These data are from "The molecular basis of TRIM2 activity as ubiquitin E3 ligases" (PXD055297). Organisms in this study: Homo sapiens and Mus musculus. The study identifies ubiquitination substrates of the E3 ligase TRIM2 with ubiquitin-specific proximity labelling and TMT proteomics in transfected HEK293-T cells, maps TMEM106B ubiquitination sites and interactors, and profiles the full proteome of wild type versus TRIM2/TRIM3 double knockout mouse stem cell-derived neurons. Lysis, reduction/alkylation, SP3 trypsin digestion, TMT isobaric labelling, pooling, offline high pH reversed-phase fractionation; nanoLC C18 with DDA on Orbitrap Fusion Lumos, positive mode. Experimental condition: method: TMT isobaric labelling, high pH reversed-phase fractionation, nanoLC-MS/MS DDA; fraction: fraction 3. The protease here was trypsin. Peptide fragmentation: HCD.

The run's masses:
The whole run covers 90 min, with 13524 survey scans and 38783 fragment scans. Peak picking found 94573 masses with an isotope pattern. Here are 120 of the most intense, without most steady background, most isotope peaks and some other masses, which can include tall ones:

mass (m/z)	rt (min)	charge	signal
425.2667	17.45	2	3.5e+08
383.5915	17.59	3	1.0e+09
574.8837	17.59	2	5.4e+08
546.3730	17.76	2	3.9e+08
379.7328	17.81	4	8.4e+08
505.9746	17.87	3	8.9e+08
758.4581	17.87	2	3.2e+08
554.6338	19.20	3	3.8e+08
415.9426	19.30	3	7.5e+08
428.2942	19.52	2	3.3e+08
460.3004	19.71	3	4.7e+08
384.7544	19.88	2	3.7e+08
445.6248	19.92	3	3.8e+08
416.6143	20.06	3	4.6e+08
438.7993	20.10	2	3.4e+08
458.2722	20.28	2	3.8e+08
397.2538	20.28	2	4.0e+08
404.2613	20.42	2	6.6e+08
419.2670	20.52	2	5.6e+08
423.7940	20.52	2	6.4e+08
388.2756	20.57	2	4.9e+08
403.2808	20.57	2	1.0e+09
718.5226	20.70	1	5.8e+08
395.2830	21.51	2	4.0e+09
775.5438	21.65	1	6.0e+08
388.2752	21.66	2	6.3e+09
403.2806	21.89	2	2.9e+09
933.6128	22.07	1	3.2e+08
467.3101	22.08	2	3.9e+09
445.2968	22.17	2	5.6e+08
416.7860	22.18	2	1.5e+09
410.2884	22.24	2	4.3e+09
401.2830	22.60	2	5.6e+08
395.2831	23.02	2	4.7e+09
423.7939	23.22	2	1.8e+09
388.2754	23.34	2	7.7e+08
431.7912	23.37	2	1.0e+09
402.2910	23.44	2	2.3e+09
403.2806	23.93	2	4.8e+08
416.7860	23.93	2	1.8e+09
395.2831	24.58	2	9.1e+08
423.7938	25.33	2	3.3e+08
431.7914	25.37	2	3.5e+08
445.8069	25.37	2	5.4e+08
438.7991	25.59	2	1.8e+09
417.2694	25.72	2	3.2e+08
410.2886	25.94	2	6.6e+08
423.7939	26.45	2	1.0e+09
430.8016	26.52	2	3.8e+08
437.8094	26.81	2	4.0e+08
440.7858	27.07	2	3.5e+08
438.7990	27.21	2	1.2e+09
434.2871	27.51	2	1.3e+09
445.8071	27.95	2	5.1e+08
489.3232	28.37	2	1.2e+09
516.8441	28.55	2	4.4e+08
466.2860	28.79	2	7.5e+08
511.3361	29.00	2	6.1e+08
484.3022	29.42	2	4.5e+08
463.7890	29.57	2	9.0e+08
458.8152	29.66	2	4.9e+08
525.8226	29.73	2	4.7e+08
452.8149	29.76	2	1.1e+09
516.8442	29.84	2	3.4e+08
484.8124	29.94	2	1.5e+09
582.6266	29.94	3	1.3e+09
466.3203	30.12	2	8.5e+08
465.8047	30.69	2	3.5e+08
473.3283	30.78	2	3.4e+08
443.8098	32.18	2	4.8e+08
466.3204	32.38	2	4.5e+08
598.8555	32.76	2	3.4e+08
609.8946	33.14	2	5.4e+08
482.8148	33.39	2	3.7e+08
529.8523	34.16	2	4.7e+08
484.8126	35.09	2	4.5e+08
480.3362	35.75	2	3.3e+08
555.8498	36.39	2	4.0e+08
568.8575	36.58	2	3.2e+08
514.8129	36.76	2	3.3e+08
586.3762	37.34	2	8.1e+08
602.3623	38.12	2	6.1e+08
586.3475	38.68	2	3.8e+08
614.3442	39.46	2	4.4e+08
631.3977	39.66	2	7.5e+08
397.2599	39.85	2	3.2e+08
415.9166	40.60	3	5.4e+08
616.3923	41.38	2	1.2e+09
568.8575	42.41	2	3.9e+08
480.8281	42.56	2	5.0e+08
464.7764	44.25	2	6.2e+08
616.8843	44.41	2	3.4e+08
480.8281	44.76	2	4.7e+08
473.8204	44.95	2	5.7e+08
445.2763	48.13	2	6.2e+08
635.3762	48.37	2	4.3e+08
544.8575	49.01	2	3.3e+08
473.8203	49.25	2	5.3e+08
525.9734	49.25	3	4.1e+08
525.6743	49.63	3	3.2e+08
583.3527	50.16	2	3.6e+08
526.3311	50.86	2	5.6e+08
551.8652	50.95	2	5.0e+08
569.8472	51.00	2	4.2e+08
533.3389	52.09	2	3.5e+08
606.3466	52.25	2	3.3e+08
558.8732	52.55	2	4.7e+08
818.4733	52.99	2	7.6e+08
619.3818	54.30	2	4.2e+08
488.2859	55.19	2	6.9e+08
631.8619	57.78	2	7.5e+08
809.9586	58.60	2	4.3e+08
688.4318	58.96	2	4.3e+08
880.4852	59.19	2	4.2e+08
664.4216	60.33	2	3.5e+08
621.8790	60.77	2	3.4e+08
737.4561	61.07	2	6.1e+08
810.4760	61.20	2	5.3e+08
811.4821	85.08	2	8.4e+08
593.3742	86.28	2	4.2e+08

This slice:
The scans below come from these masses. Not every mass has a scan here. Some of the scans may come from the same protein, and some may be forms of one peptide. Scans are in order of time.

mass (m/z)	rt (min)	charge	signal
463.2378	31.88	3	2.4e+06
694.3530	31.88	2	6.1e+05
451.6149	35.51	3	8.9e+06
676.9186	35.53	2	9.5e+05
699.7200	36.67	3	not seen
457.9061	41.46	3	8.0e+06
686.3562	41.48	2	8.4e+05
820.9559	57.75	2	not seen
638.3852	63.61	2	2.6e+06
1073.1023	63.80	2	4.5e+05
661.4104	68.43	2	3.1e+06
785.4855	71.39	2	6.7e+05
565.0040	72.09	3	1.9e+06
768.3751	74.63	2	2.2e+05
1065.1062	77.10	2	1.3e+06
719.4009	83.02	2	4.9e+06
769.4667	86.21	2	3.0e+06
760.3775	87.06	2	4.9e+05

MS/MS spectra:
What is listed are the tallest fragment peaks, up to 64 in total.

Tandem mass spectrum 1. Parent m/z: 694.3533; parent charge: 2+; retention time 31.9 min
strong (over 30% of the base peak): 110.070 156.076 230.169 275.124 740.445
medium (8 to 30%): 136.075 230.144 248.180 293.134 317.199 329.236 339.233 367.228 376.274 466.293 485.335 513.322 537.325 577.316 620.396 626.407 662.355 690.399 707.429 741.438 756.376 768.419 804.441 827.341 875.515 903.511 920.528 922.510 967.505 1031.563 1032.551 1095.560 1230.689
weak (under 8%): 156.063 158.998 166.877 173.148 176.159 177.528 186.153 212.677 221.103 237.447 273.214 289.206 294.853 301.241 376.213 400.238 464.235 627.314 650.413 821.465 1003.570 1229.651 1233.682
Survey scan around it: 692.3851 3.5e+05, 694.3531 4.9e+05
Possible peptides:
1. [TMT6plex]-SM[Oxidation]LLNYQHH (confident)
Peaks accounted for:
156.076  y1+
293.134  y2+
317.199  b1+
464.235  b2+
577.316  b3+
690.399  b4+
804.441  b5+
967.505  b6+
1095.560  b7+
275.124  y2-H2O+
400.238  b2-CH4SO+
513.322  b3-CH4SO+
740.445  b5-CH4SO+
903.511  b6-CH4SO+
1031.563  b7-CH4SO+
289.206  a1+
110.070  imm. H
136.075  imm. Y
230.169  intact tag

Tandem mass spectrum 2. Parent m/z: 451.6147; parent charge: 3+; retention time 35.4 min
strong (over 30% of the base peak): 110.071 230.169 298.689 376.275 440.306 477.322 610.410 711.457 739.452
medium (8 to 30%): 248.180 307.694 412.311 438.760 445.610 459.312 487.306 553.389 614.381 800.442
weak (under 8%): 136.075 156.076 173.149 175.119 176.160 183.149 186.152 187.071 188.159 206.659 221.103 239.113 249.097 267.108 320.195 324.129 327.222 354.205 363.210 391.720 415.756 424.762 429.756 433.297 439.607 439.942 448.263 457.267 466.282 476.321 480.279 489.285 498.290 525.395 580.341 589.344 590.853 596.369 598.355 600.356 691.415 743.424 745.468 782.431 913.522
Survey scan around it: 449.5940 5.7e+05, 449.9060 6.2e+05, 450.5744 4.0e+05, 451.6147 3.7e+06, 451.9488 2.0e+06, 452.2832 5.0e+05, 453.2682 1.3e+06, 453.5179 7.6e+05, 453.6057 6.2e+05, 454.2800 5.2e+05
Possible peptides:
1. [TMT6plex]-PILGEHTK[TMT6plex] (confident)
Peaks accounted for:
376.275  y1+
477.322  y2+
614.381  y3+
307.694  y3++
743.424  y4+
800.442  y5+
913.522  y6+
457.267  y6++
327.222  b1+
440.306  b2+
553.389  b3+
610.410  b4+
739.452  b5+
438.760  b6++
489.285  b7++
459.312  y2-H2O+
596.369  y3-H2O+
298.689  y3-H2O++
363.210  y4-H2O++
782.431  y5-H2O+
391.720  y5-H2O++
448.263  y6-H2O++
429.756  b6-H2O++
480.279  b7-H2O++
412.311  a2+
525.395  a3+
711.457  a5+
445.610  prec-H2O+++
187.071  GE internal
221.103  HT-H2O internal
239.113  HT internal
249.097  EH-H2O internal
267.108  EH internal
324.129  GEH internal
110.071  imm. H
230.169  intact tag

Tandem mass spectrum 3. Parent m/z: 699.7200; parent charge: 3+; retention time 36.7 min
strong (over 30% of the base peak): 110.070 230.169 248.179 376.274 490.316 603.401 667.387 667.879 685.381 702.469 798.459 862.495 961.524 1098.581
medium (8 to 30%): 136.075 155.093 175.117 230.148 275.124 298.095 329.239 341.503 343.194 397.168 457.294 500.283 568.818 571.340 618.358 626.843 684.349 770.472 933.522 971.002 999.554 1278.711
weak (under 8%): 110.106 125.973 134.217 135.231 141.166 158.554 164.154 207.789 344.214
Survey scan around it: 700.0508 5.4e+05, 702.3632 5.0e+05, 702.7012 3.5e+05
Possible peptides:
1. [TMT6plex]-VQNNLYHHC[Carbamidomethyl]VINK[TMT6plex] (confident)
Peaks accounted for:
376.274  y1+
490.316  y2+
603.401  y3+
702.469  y4+
862.495  y5+
999.554  y6+
500.283  y6++
568.818  y7++
329.239  b1+
457.294  b2+
571.340  b3+
685.381  b4+
798.459  b5+
961.524  b6+
1098.581  b7+
770.472  a5+
275.124  HH internal
298.095  HC[Carbamidomethyl] internal
110.070  imm. H
136.075  imm. Y
230.169  intact tag

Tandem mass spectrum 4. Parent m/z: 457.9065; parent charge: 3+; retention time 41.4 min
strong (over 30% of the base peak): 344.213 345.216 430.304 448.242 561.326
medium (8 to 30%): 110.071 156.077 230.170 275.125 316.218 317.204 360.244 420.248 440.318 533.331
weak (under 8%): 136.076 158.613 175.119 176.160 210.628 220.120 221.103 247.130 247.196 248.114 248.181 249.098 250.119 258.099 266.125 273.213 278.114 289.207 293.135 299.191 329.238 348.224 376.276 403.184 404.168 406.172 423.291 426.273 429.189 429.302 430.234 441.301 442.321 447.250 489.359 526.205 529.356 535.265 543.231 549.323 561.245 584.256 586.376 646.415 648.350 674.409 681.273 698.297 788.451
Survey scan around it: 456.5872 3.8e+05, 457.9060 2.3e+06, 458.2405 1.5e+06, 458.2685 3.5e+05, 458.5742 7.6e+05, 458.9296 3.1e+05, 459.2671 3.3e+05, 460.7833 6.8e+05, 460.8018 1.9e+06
Against scan 1, the neutral mass is about 15.99 Da lighter. Shared peaks include that scan's b1+, y1+ and y2+. Shifted by that mass: scan 1's b2+ to 448.242, b3+ to 561.326, b4+ to 674.409, b5+ to 788.451.
Possible peptides:
1. [TMT6plex]-SMLLNYQHH (confident)
Peaks accounted for:
156.077  y1+
293.135  y2+
584.256  y4+
698.297  y5+
317.204  b1+
448.242  b2+
561.326  b3+
674.409  b4+
788.451  b5+
275.125  y2-H2O+
403.184  y3-H2O+
404.168  y3-NH3+
681.273  y5-NH3+
430.234  b2-H2O+
289.207  a1+
420.248  a2+
533.331  a3+
646.415  a4+
406.172  NYQ internal
429.189  YQH internal
543.231  NYQH internal
110.071  imm. H
136.076  imm. Y
230.170  intact tag

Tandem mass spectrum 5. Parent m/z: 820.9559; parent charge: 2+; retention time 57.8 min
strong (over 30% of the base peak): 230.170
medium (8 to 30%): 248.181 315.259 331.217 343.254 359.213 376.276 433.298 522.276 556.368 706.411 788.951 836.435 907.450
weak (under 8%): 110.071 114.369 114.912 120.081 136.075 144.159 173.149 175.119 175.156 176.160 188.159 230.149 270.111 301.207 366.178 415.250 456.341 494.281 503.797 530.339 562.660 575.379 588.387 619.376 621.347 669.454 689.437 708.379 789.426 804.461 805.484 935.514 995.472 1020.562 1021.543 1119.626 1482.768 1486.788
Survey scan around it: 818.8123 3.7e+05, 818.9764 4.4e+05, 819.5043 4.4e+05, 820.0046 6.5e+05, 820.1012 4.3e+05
Possible peptides:
1. [TMT6plex]-EYVSQVSWGK[TMT6plex] (confident)
Peaks accounted for:
376.276  y1+
433.298  y2+
619.376  y3+
706.411  y4+
805.484  y5+
1020.562  y7+
1119.626  y8+
359.213  b1+
522.276  b2+
621.347  b3+
708.379  b4+
836.435  b5+
935.514  b6+
331.217  a1+
494.281  a2+
136.075  imm. Y
230.170  intact tag

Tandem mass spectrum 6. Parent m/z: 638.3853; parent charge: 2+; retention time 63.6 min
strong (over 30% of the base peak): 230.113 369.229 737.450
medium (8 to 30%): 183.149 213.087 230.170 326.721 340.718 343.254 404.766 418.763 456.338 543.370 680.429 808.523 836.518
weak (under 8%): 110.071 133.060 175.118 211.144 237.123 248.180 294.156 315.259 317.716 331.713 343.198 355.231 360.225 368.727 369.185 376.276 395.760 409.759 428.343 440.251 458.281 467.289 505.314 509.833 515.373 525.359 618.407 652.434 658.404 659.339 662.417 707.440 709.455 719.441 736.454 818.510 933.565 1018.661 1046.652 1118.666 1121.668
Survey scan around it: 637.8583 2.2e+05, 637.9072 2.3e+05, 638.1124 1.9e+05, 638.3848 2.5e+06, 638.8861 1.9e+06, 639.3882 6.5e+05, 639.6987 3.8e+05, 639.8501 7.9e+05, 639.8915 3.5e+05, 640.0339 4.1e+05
Possible peptides:
1. [TMT6plex]-LLSHGVPLPN (confident)
Peaks accounted for:
133.060  y1+
230.113  y2+
343.198  y3+
440.251  y4+
343.254  b1+
456.338  b2+
543.370  b3+
680.429  b4+
737.450  b5+
369.229  b5++
836.518  b6+
418.763  b6++
933.565  b7+
467.289  b7++
1046.652  b8+
213.087  y2-NH3+
525.359  b3-H2O+
662.417  b4-H2O+
719.441  b5-H2O+
360.225  b5-H2O++
818.510  b6-H2O+
409.759  b6-H2O++
458.281  b7-H2O++
315.259  a1+
428.343  a2+
515.373  a3+
652.434  a4+
709.455  a5+
808.523  a6+
1018.661  a8+
183.149  PL-CO internal
211.144  PL internal
294.156  HGV internal
110.071  imm. H
230.170  intact tag

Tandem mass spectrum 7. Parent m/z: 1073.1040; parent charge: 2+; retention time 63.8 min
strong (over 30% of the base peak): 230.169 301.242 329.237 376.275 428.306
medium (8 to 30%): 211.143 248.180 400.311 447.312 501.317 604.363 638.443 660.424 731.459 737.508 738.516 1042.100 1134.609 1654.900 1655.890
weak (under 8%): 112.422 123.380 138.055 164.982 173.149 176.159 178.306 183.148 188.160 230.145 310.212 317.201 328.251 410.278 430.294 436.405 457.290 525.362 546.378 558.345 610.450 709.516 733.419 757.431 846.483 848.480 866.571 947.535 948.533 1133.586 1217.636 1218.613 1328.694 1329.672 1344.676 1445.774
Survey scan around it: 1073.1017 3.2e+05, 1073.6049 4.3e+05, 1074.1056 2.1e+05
Possible peptides:
1. [TMT6plex]-VVPLVQM[Oxidation]GETDANVAK[TMT6plex] (confident)
Peaks accounted for:
376.275  y1+
447.312  y2+
546.378  y3+
660.424  y4+
731.459  y5+
846.483  y6+
947.535  y7+
1133.586  y9+
329.237  b1+
428.306  b2+
525.362  b3+
638.443  b4+
737.508  b5+
301.242  a1+
400.311  a2+
610.450  a4+
709.516  a5+
183.148  PL-CO internal
211.143  PL internal
310.212  VPL internal
230.169  intact tag
948.533  y7+ isotope

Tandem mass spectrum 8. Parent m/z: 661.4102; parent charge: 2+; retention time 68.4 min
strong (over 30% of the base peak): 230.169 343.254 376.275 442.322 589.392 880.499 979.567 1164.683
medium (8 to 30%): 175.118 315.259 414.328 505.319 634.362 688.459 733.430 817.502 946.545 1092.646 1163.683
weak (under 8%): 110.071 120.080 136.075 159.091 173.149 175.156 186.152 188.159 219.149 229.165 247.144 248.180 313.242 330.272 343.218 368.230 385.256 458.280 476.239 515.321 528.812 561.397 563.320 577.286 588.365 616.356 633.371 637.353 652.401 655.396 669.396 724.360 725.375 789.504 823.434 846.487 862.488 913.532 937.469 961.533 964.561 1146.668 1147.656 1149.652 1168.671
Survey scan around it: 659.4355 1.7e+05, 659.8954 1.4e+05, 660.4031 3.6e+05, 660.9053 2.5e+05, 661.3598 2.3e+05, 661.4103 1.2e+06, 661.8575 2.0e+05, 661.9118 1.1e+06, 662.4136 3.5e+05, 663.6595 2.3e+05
Possible peptides:
1. [TMT6plex]-LVFVEEK[TMT6plex] (confident)
Peaks accounted for:
376.275  y1+
505.319  y2+
634.362  y3+
733.430  y4+
880.499  y5+
979.567  y6+
343.254  b1+
442.322  b2+
589.392  b3+
688.459  b4+
817.502  b5+
946.545  b6+
616.356  y3-H2O+
862.488  y5-H2O+
315.259  a1+
414.328  a2+
561.397  a3+
789.504  a5+
652.401  prec-H2O++
219.149  VF-CO internal
247.144  VF internal
120.080  imm. F
230.169  intact tag

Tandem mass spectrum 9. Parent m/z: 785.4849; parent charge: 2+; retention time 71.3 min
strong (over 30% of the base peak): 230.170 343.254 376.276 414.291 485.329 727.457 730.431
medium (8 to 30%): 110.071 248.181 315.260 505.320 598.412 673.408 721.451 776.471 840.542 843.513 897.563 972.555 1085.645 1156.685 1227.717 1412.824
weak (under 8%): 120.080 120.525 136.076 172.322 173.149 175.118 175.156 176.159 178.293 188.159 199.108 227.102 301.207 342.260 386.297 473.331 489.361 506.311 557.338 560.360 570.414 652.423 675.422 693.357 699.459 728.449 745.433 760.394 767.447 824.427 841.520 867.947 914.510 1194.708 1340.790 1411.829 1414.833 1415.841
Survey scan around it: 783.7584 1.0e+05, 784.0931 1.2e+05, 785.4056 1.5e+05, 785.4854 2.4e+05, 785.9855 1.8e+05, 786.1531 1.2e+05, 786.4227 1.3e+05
Possible peptides:
1. [TMT6plex]-IAALELGPAEK[TMT6plex] (confident)
Peaks accounted for:
376.276  y1+
505.320  y2+
673.408  y4+
730.431  y5+
843.513  y6+
972.555  y7+
1085.645  y8+
1156.685  y9+
1227.717  y10+
343.254  b1+
414.291  b2+
485.329  b3+
598.412  b4+
727.457  b5+
840.542  b6+
897.563  b7+
315.260  a1+
386.297  a2+
699.459  a5+
230.170  intact tag

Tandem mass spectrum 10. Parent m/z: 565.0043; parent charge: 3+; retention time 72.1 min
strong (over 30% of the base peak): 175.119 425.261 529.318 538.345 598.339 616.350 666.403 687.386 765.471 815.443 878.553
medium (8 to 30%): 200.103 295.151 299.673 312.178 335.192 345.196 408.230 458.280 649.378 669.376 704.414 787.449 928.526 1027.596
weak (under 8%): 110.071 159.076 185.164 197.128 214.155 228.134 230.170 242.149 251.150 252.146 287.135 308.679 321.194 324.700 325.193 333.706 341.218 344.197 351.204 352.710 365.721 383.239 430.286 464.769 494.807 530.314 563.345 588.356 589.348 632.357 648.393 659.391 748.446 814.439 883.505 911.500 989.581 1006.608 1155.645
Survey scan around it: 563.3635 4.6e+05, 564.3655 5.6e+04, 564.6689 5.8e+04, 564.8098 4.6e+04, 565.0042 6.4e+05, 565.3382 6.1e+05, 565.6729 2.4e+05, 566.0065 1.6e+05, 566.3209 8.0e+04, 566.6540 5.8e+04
Possible peptides:
1. [TMT6plex]-DLASAQLVQILHR (confident)
Peaks accounted for:
175.119  y1+
312.178  y2+
425.261  y3+
538.345  y4+
666.403  y5+
333.706  y5++
765.471  y6+
383.239  y6++
878.553  y7+
1006.608  y8+
345.196  b1+
458.280  b2+
529.318  b3+
616.350  b4+
687.386  b5+
815.443  b6+
928.526  b7+
1027.596  b8+
1155.645  b9+
295.151  y2-NH3+
408.230  y3-NH3+
649.378  y5-NH3+
325.193  y5-NH3++
748.446  y6-NH3+
989.581  y8-NH3+
598.339  b4-H2O+
669.376  b5-H2O+
911.500  b7-NH3+
430.286  a2+
588.356  a4+
659.391  a5+
787.449  a6+
159.076  AS internal
200.103  AQ internal
214.155  QL-CO internal
228.134  VQ internal
242.149  QL internal
251.150  LH internal
287.135  SAQ internal
341.218  QLV internal
110.071  imm. H
230.170  intact tag

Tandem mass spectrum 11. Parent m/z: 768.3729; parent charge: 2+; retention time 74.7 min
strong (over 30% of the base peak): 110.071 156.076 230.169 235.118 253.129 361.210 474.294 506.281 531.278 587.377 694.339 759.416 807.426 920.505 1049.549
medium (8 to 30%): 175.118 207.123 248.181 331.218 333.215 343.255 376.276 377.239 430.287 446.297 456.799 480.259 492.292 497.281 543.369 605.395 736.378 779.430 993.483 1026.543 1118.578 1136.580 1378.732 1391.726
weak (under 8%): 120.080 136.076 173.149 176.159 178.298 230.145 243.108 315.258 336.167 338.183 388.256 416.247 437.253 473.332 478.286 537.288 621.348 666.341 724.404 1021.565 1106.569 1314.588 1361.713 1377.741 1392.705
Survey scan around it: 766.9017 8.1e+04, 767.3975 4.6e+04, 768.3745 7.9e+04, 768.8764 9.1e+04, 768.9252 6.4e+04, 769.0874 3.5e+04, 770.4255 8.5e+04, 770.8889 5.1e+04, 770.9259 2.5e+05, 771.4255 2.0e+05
Possible peptides:
1. [TMT6plex]-WDYILESM[Oxidation]PH (confident)
Peaks accounted for:
156.076  y1+
253.129  y2+
416.247  b1+
531.278  b2+
694.339  b3+
807.426  b4+
920.505  b5+
1049.549  b6+
1136.580  b7+
235.118  y2-H2O+
336.167  y3-CH4SO+
1118.578  b7-H2O+
388.256  a1+
666.341  a3+
779.430  a4+
736.378  prec-CH4SO++
110.071  imm. H
136.076  imm. Y
230.169  intact tag

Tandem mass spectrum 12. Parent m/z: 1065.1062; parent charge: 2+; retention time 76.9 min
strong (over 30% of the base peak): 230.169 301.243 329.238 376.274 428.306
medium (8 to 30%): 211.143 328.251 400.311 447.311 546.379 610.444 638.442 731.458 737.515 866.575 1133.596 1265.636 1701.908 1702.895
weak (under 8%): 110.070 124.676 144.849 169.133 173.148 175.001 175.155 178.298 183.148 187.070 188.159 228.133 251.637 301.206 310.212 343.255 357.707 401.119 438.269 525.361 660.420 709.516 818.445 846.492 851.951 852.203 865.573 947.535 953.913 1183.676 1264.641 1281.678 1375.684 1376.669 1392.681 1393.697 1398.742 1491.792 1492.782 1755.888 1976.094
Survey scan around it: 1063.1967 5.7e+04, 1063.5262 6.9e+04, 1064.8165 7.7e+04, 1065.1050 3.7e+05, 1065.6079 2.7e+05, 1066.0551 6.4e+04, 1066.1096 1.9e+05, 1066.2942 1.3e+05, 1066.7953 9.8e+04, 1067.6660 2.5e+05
Relative to scan 7, this peptide measures about 16.00 Da lighter. The peaks in common include scan 7's y1+, y2+, y3+, y4+, y5+, y6+, y7+ and y9+.
Possible peptides:
1. [TMT6plex]-VVPLVQMGETDANVAK[TMT6plex] (confident)
Peaks accounted for:
376.274  y1+
447.311  y2+
546.379  y3+
660.420  y4+
731.458  y5+
846.492  y6+
947.535  y7+
1133.596  y9+
1264.641  y10+
1392.681  y11+
1701.908  y14+
329.238  b1+
428.306  b2+
525.361  b3+
638.442  b4+
737.515  b5+
865.573  b6+
1398.742  b11+
1375.684  y11-NH3+
301.243  a1+
400.311  a2+
610.444  a4+
709.516  a5+
183.148  PL-CO internal
187.070  GE internal
211.143  PL internal
228.133  VQ internal
310.212  VPL internal
438.269  PLVQ internal
230.169  intact tag
1265.636  y10+ isotope

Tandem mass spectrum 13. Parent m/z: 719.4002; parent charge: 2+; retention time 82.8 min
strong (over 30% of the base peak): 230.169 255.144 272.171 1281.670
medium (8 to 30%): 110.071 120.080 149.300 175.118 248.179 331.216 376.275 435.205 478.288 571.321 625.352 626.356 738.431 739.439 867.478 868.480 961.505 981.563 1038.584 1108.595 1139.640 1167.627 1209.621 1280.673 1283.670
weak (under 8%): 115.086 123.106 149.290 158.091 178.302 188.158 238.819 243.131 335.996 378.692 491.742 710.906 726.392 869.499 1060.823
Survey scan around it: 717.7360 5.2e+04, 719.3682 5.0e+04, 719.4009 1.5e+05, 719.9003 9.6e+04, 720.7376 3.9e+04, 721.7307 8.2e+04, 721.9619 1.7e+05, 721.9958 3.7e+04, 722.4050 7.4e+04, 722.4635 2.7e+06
Possible peptides:
1. [TMT6plex]-TFFIEIGEPR (probable)
2. [TMT6plex]-TFFLEIGEPR (unlikely)
Peaks accounted for under the best match:
175.118  y1+
272.171  y2+
571.321  y5+
331.216  b1+
478.288  b2+
625.352  b3+
738.431  b4+
867.478  b5+
158.091  y1-NH3+
255.144  y2-NH3+
120.080  imm. F
230.169  intact tag

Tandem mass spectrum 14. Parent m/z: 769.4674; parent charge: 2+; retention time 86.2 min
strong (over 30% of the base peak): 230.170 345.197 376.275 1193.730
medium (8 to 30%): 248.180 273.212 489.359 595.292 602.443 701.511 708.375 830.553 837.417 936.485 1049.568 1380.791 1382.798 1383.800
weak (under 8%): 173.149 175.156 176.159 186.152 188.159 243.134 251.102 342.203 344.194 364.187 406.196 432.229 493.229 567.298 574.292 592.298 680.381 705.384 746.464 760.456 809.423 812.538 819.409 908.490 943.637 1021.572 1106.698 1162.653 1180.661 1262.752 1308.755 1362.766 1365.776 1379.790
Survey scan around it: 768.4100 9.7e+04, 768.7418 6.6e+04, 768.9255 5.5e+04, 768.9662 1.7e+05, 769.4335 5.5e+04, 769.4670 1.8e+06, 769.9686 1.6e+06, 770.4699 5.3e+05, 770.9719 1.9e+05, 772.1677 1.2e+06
Possible peptides:
1. [TMT6plex]-N[Deamidated]SYLEVLLK[TMT6plex] (confident)
Peaks accounted for:
376.275  y1+
489.359  y2+
602.443  y3+
701.511  y4+
830.553  y5+
943.637  y6+
1106.698  y7+
1193.730  y8+
345.197  b1+
432.229  b2+
595.292  b3+
708.375  b4+
837.417  b5+
936.485  b6+
1049.568  b7+
1162.653  b8+
812.538  y5-H2O+
819.409  b5-H2O+
567.298  a3+
680.381  a4+
809.423  a5+
908.490  a6+
1021.572  a7+
760.456  prec-H2O++
243.134  LE internal
251.102  SY internal
342.203  LEV internal
364.187  SYL internal
406.196  YLE internal
493.229  SYLE internal
230.170  intact tag

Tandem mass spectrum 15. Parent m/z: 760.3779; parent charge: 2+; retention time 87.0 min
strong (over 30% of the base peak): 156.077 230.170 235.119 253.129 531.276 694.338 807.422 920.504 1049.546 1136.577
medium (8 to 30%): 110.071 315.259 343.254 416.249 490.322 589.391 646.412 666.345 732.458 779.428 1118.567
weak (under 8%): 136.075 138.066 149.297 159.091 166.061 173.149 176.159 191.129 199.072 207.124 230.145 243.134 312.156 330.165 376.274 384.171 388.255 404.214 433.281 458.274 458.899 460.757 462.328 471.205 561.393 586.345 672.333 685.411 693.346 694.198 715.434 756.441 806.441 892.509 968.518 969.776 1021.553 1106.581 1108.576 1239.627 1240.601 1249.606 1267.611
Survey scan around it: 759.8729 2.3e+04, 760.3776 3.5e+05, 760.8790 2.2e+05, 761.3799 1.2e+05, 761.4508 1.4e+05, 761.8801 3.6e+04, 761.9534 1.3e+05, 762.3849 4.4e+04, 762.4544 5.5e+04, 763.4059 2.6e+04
Compared with scan 11, this peptide measures about 15.99 Da lighter. Recurring here: that scan's b2+, b3+, b4+, b5+, b6+, b7+, y1+ and y2+.
Possible peptides:
1. [TMT6plex]-WDYILESMPH (confident)
Peaks accounted for:
156.077  y1+
253.129  y2+
384.171  y3+
471.205  y4+
416.249  b1+
531.276  b2+
694.338  b3+
807.422  b4+
920.504  b5+
1049.546  b6+
1136.577  b7+
1267.611  b8+
138.066  y1-H2O+
235.119  y2-H2O+
1118.567  b7-H2O+
1249.606  b8-H2O+
388.255  a1+
666.345  a3+
779.428  a4+
892.509  a5+
1021.553  a6+
1239.627  a8+
243.134  LE internal
312.156  LES-H2O internal
330.165  LES internal
110.071  imm. H
136.075  imm. Y
159.091  imm. W
230.170  intact tag

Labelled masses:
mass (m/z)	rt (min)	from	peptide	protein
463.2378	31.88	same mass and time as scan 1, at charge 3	[TMT6plex]-SM[Oxidation]LLNYQHH	Tm9sf2
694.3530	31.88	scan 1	[TMT6plex]-SM[Oxidation]LLNYQHH	Tm9sf2
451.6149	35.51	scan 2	[TMT6plex]-PILGEHTK[TMT6plex]	Slc8a1
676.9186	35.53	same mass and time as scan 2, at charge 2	[TMT6plex]-PILGEHTK[TMT6plex]	Slc8a1
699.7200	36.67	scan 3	[TMT6plex]-VQNNLYHHC[Carbamidomethyl]VINK[TMT6plex]	Nup160
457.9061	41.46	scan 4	[TMT6plex]-SMLLNYQHH	Tm9sf2
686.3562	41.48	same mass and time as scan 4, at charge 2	[TMT6plex]-SMLLNYQHH	Tm9sf2
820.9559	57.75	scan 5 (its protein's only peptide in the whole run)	[TMT6plex]-EYVSQVSWGK[TMT6plex]	Ccdc8 (rests on one peptide)
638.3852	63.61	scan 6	[TMT6plex]-LLSHGVPLPN	Nup160
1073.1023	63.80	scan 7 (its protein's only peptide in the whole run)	[TMT6plex]-VVPLVQM[Oxidation]GETDANVAK[TMT6plex]	Mmab (rests on one peptide)
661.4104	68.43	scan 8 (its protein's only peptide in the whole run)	[TMT6plex]-LVFVEEK[TMT6plex]	Senp8 (rests on one peptide)
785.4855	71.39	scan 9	[TMT6plex]-IAALELGPAEK[TMT6plex]	Rap1gds1
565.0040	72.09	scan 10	[TMT6plex]-DLASAQLVQILHR	Rap1gds1
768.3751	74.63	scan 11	[TMT6plex]-WDYILESM[Oxidation]PH	Tm9sf2
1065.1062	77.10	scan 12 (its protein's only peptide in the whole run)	[TMT6plex]-VVPLVQMGETDANVAK[TMT6plex]	Mmab (rests on one peptide)
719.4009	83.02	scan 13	[TMT6plex]-TFFIEIGEPR	Slc8a1
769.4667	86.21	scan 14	[TMT6plex]-N[Deamidated]SYLEVLLK[TMT6plex]	Pdia6
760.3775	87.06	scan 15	[TMT6plex]-WDYILESMPH	Tm9sf2

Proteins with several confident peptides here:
- Scans 1, 4, 11 and 15: 2 peptides of Transmembrane 9 superfamily member 2 (Tm9sf2, P58021). These scans cover residues 144-152 and 286-295 of its 662 residues.
- Scans 2 and 13: 2 peptides of Sodium/calcium exchanger 1 (Slc8a1, G3X9J1). These scans cover residues 618-627 and 701-708 of its 970 residues.
- Scans 3 and 6: 2 peptides of Nuclear pore complex protein Nup160 (Nup160, Q9Z0W3). These scans cover residues 1267-1289 of its 1402 residues.
- Scans 9 and 10: 2 peptides of Rap1 GTPase-GDP dissociation stimulator 1 (Rap1gds1, E9Q912). These scans cover residues 517-540 of its 607 residues.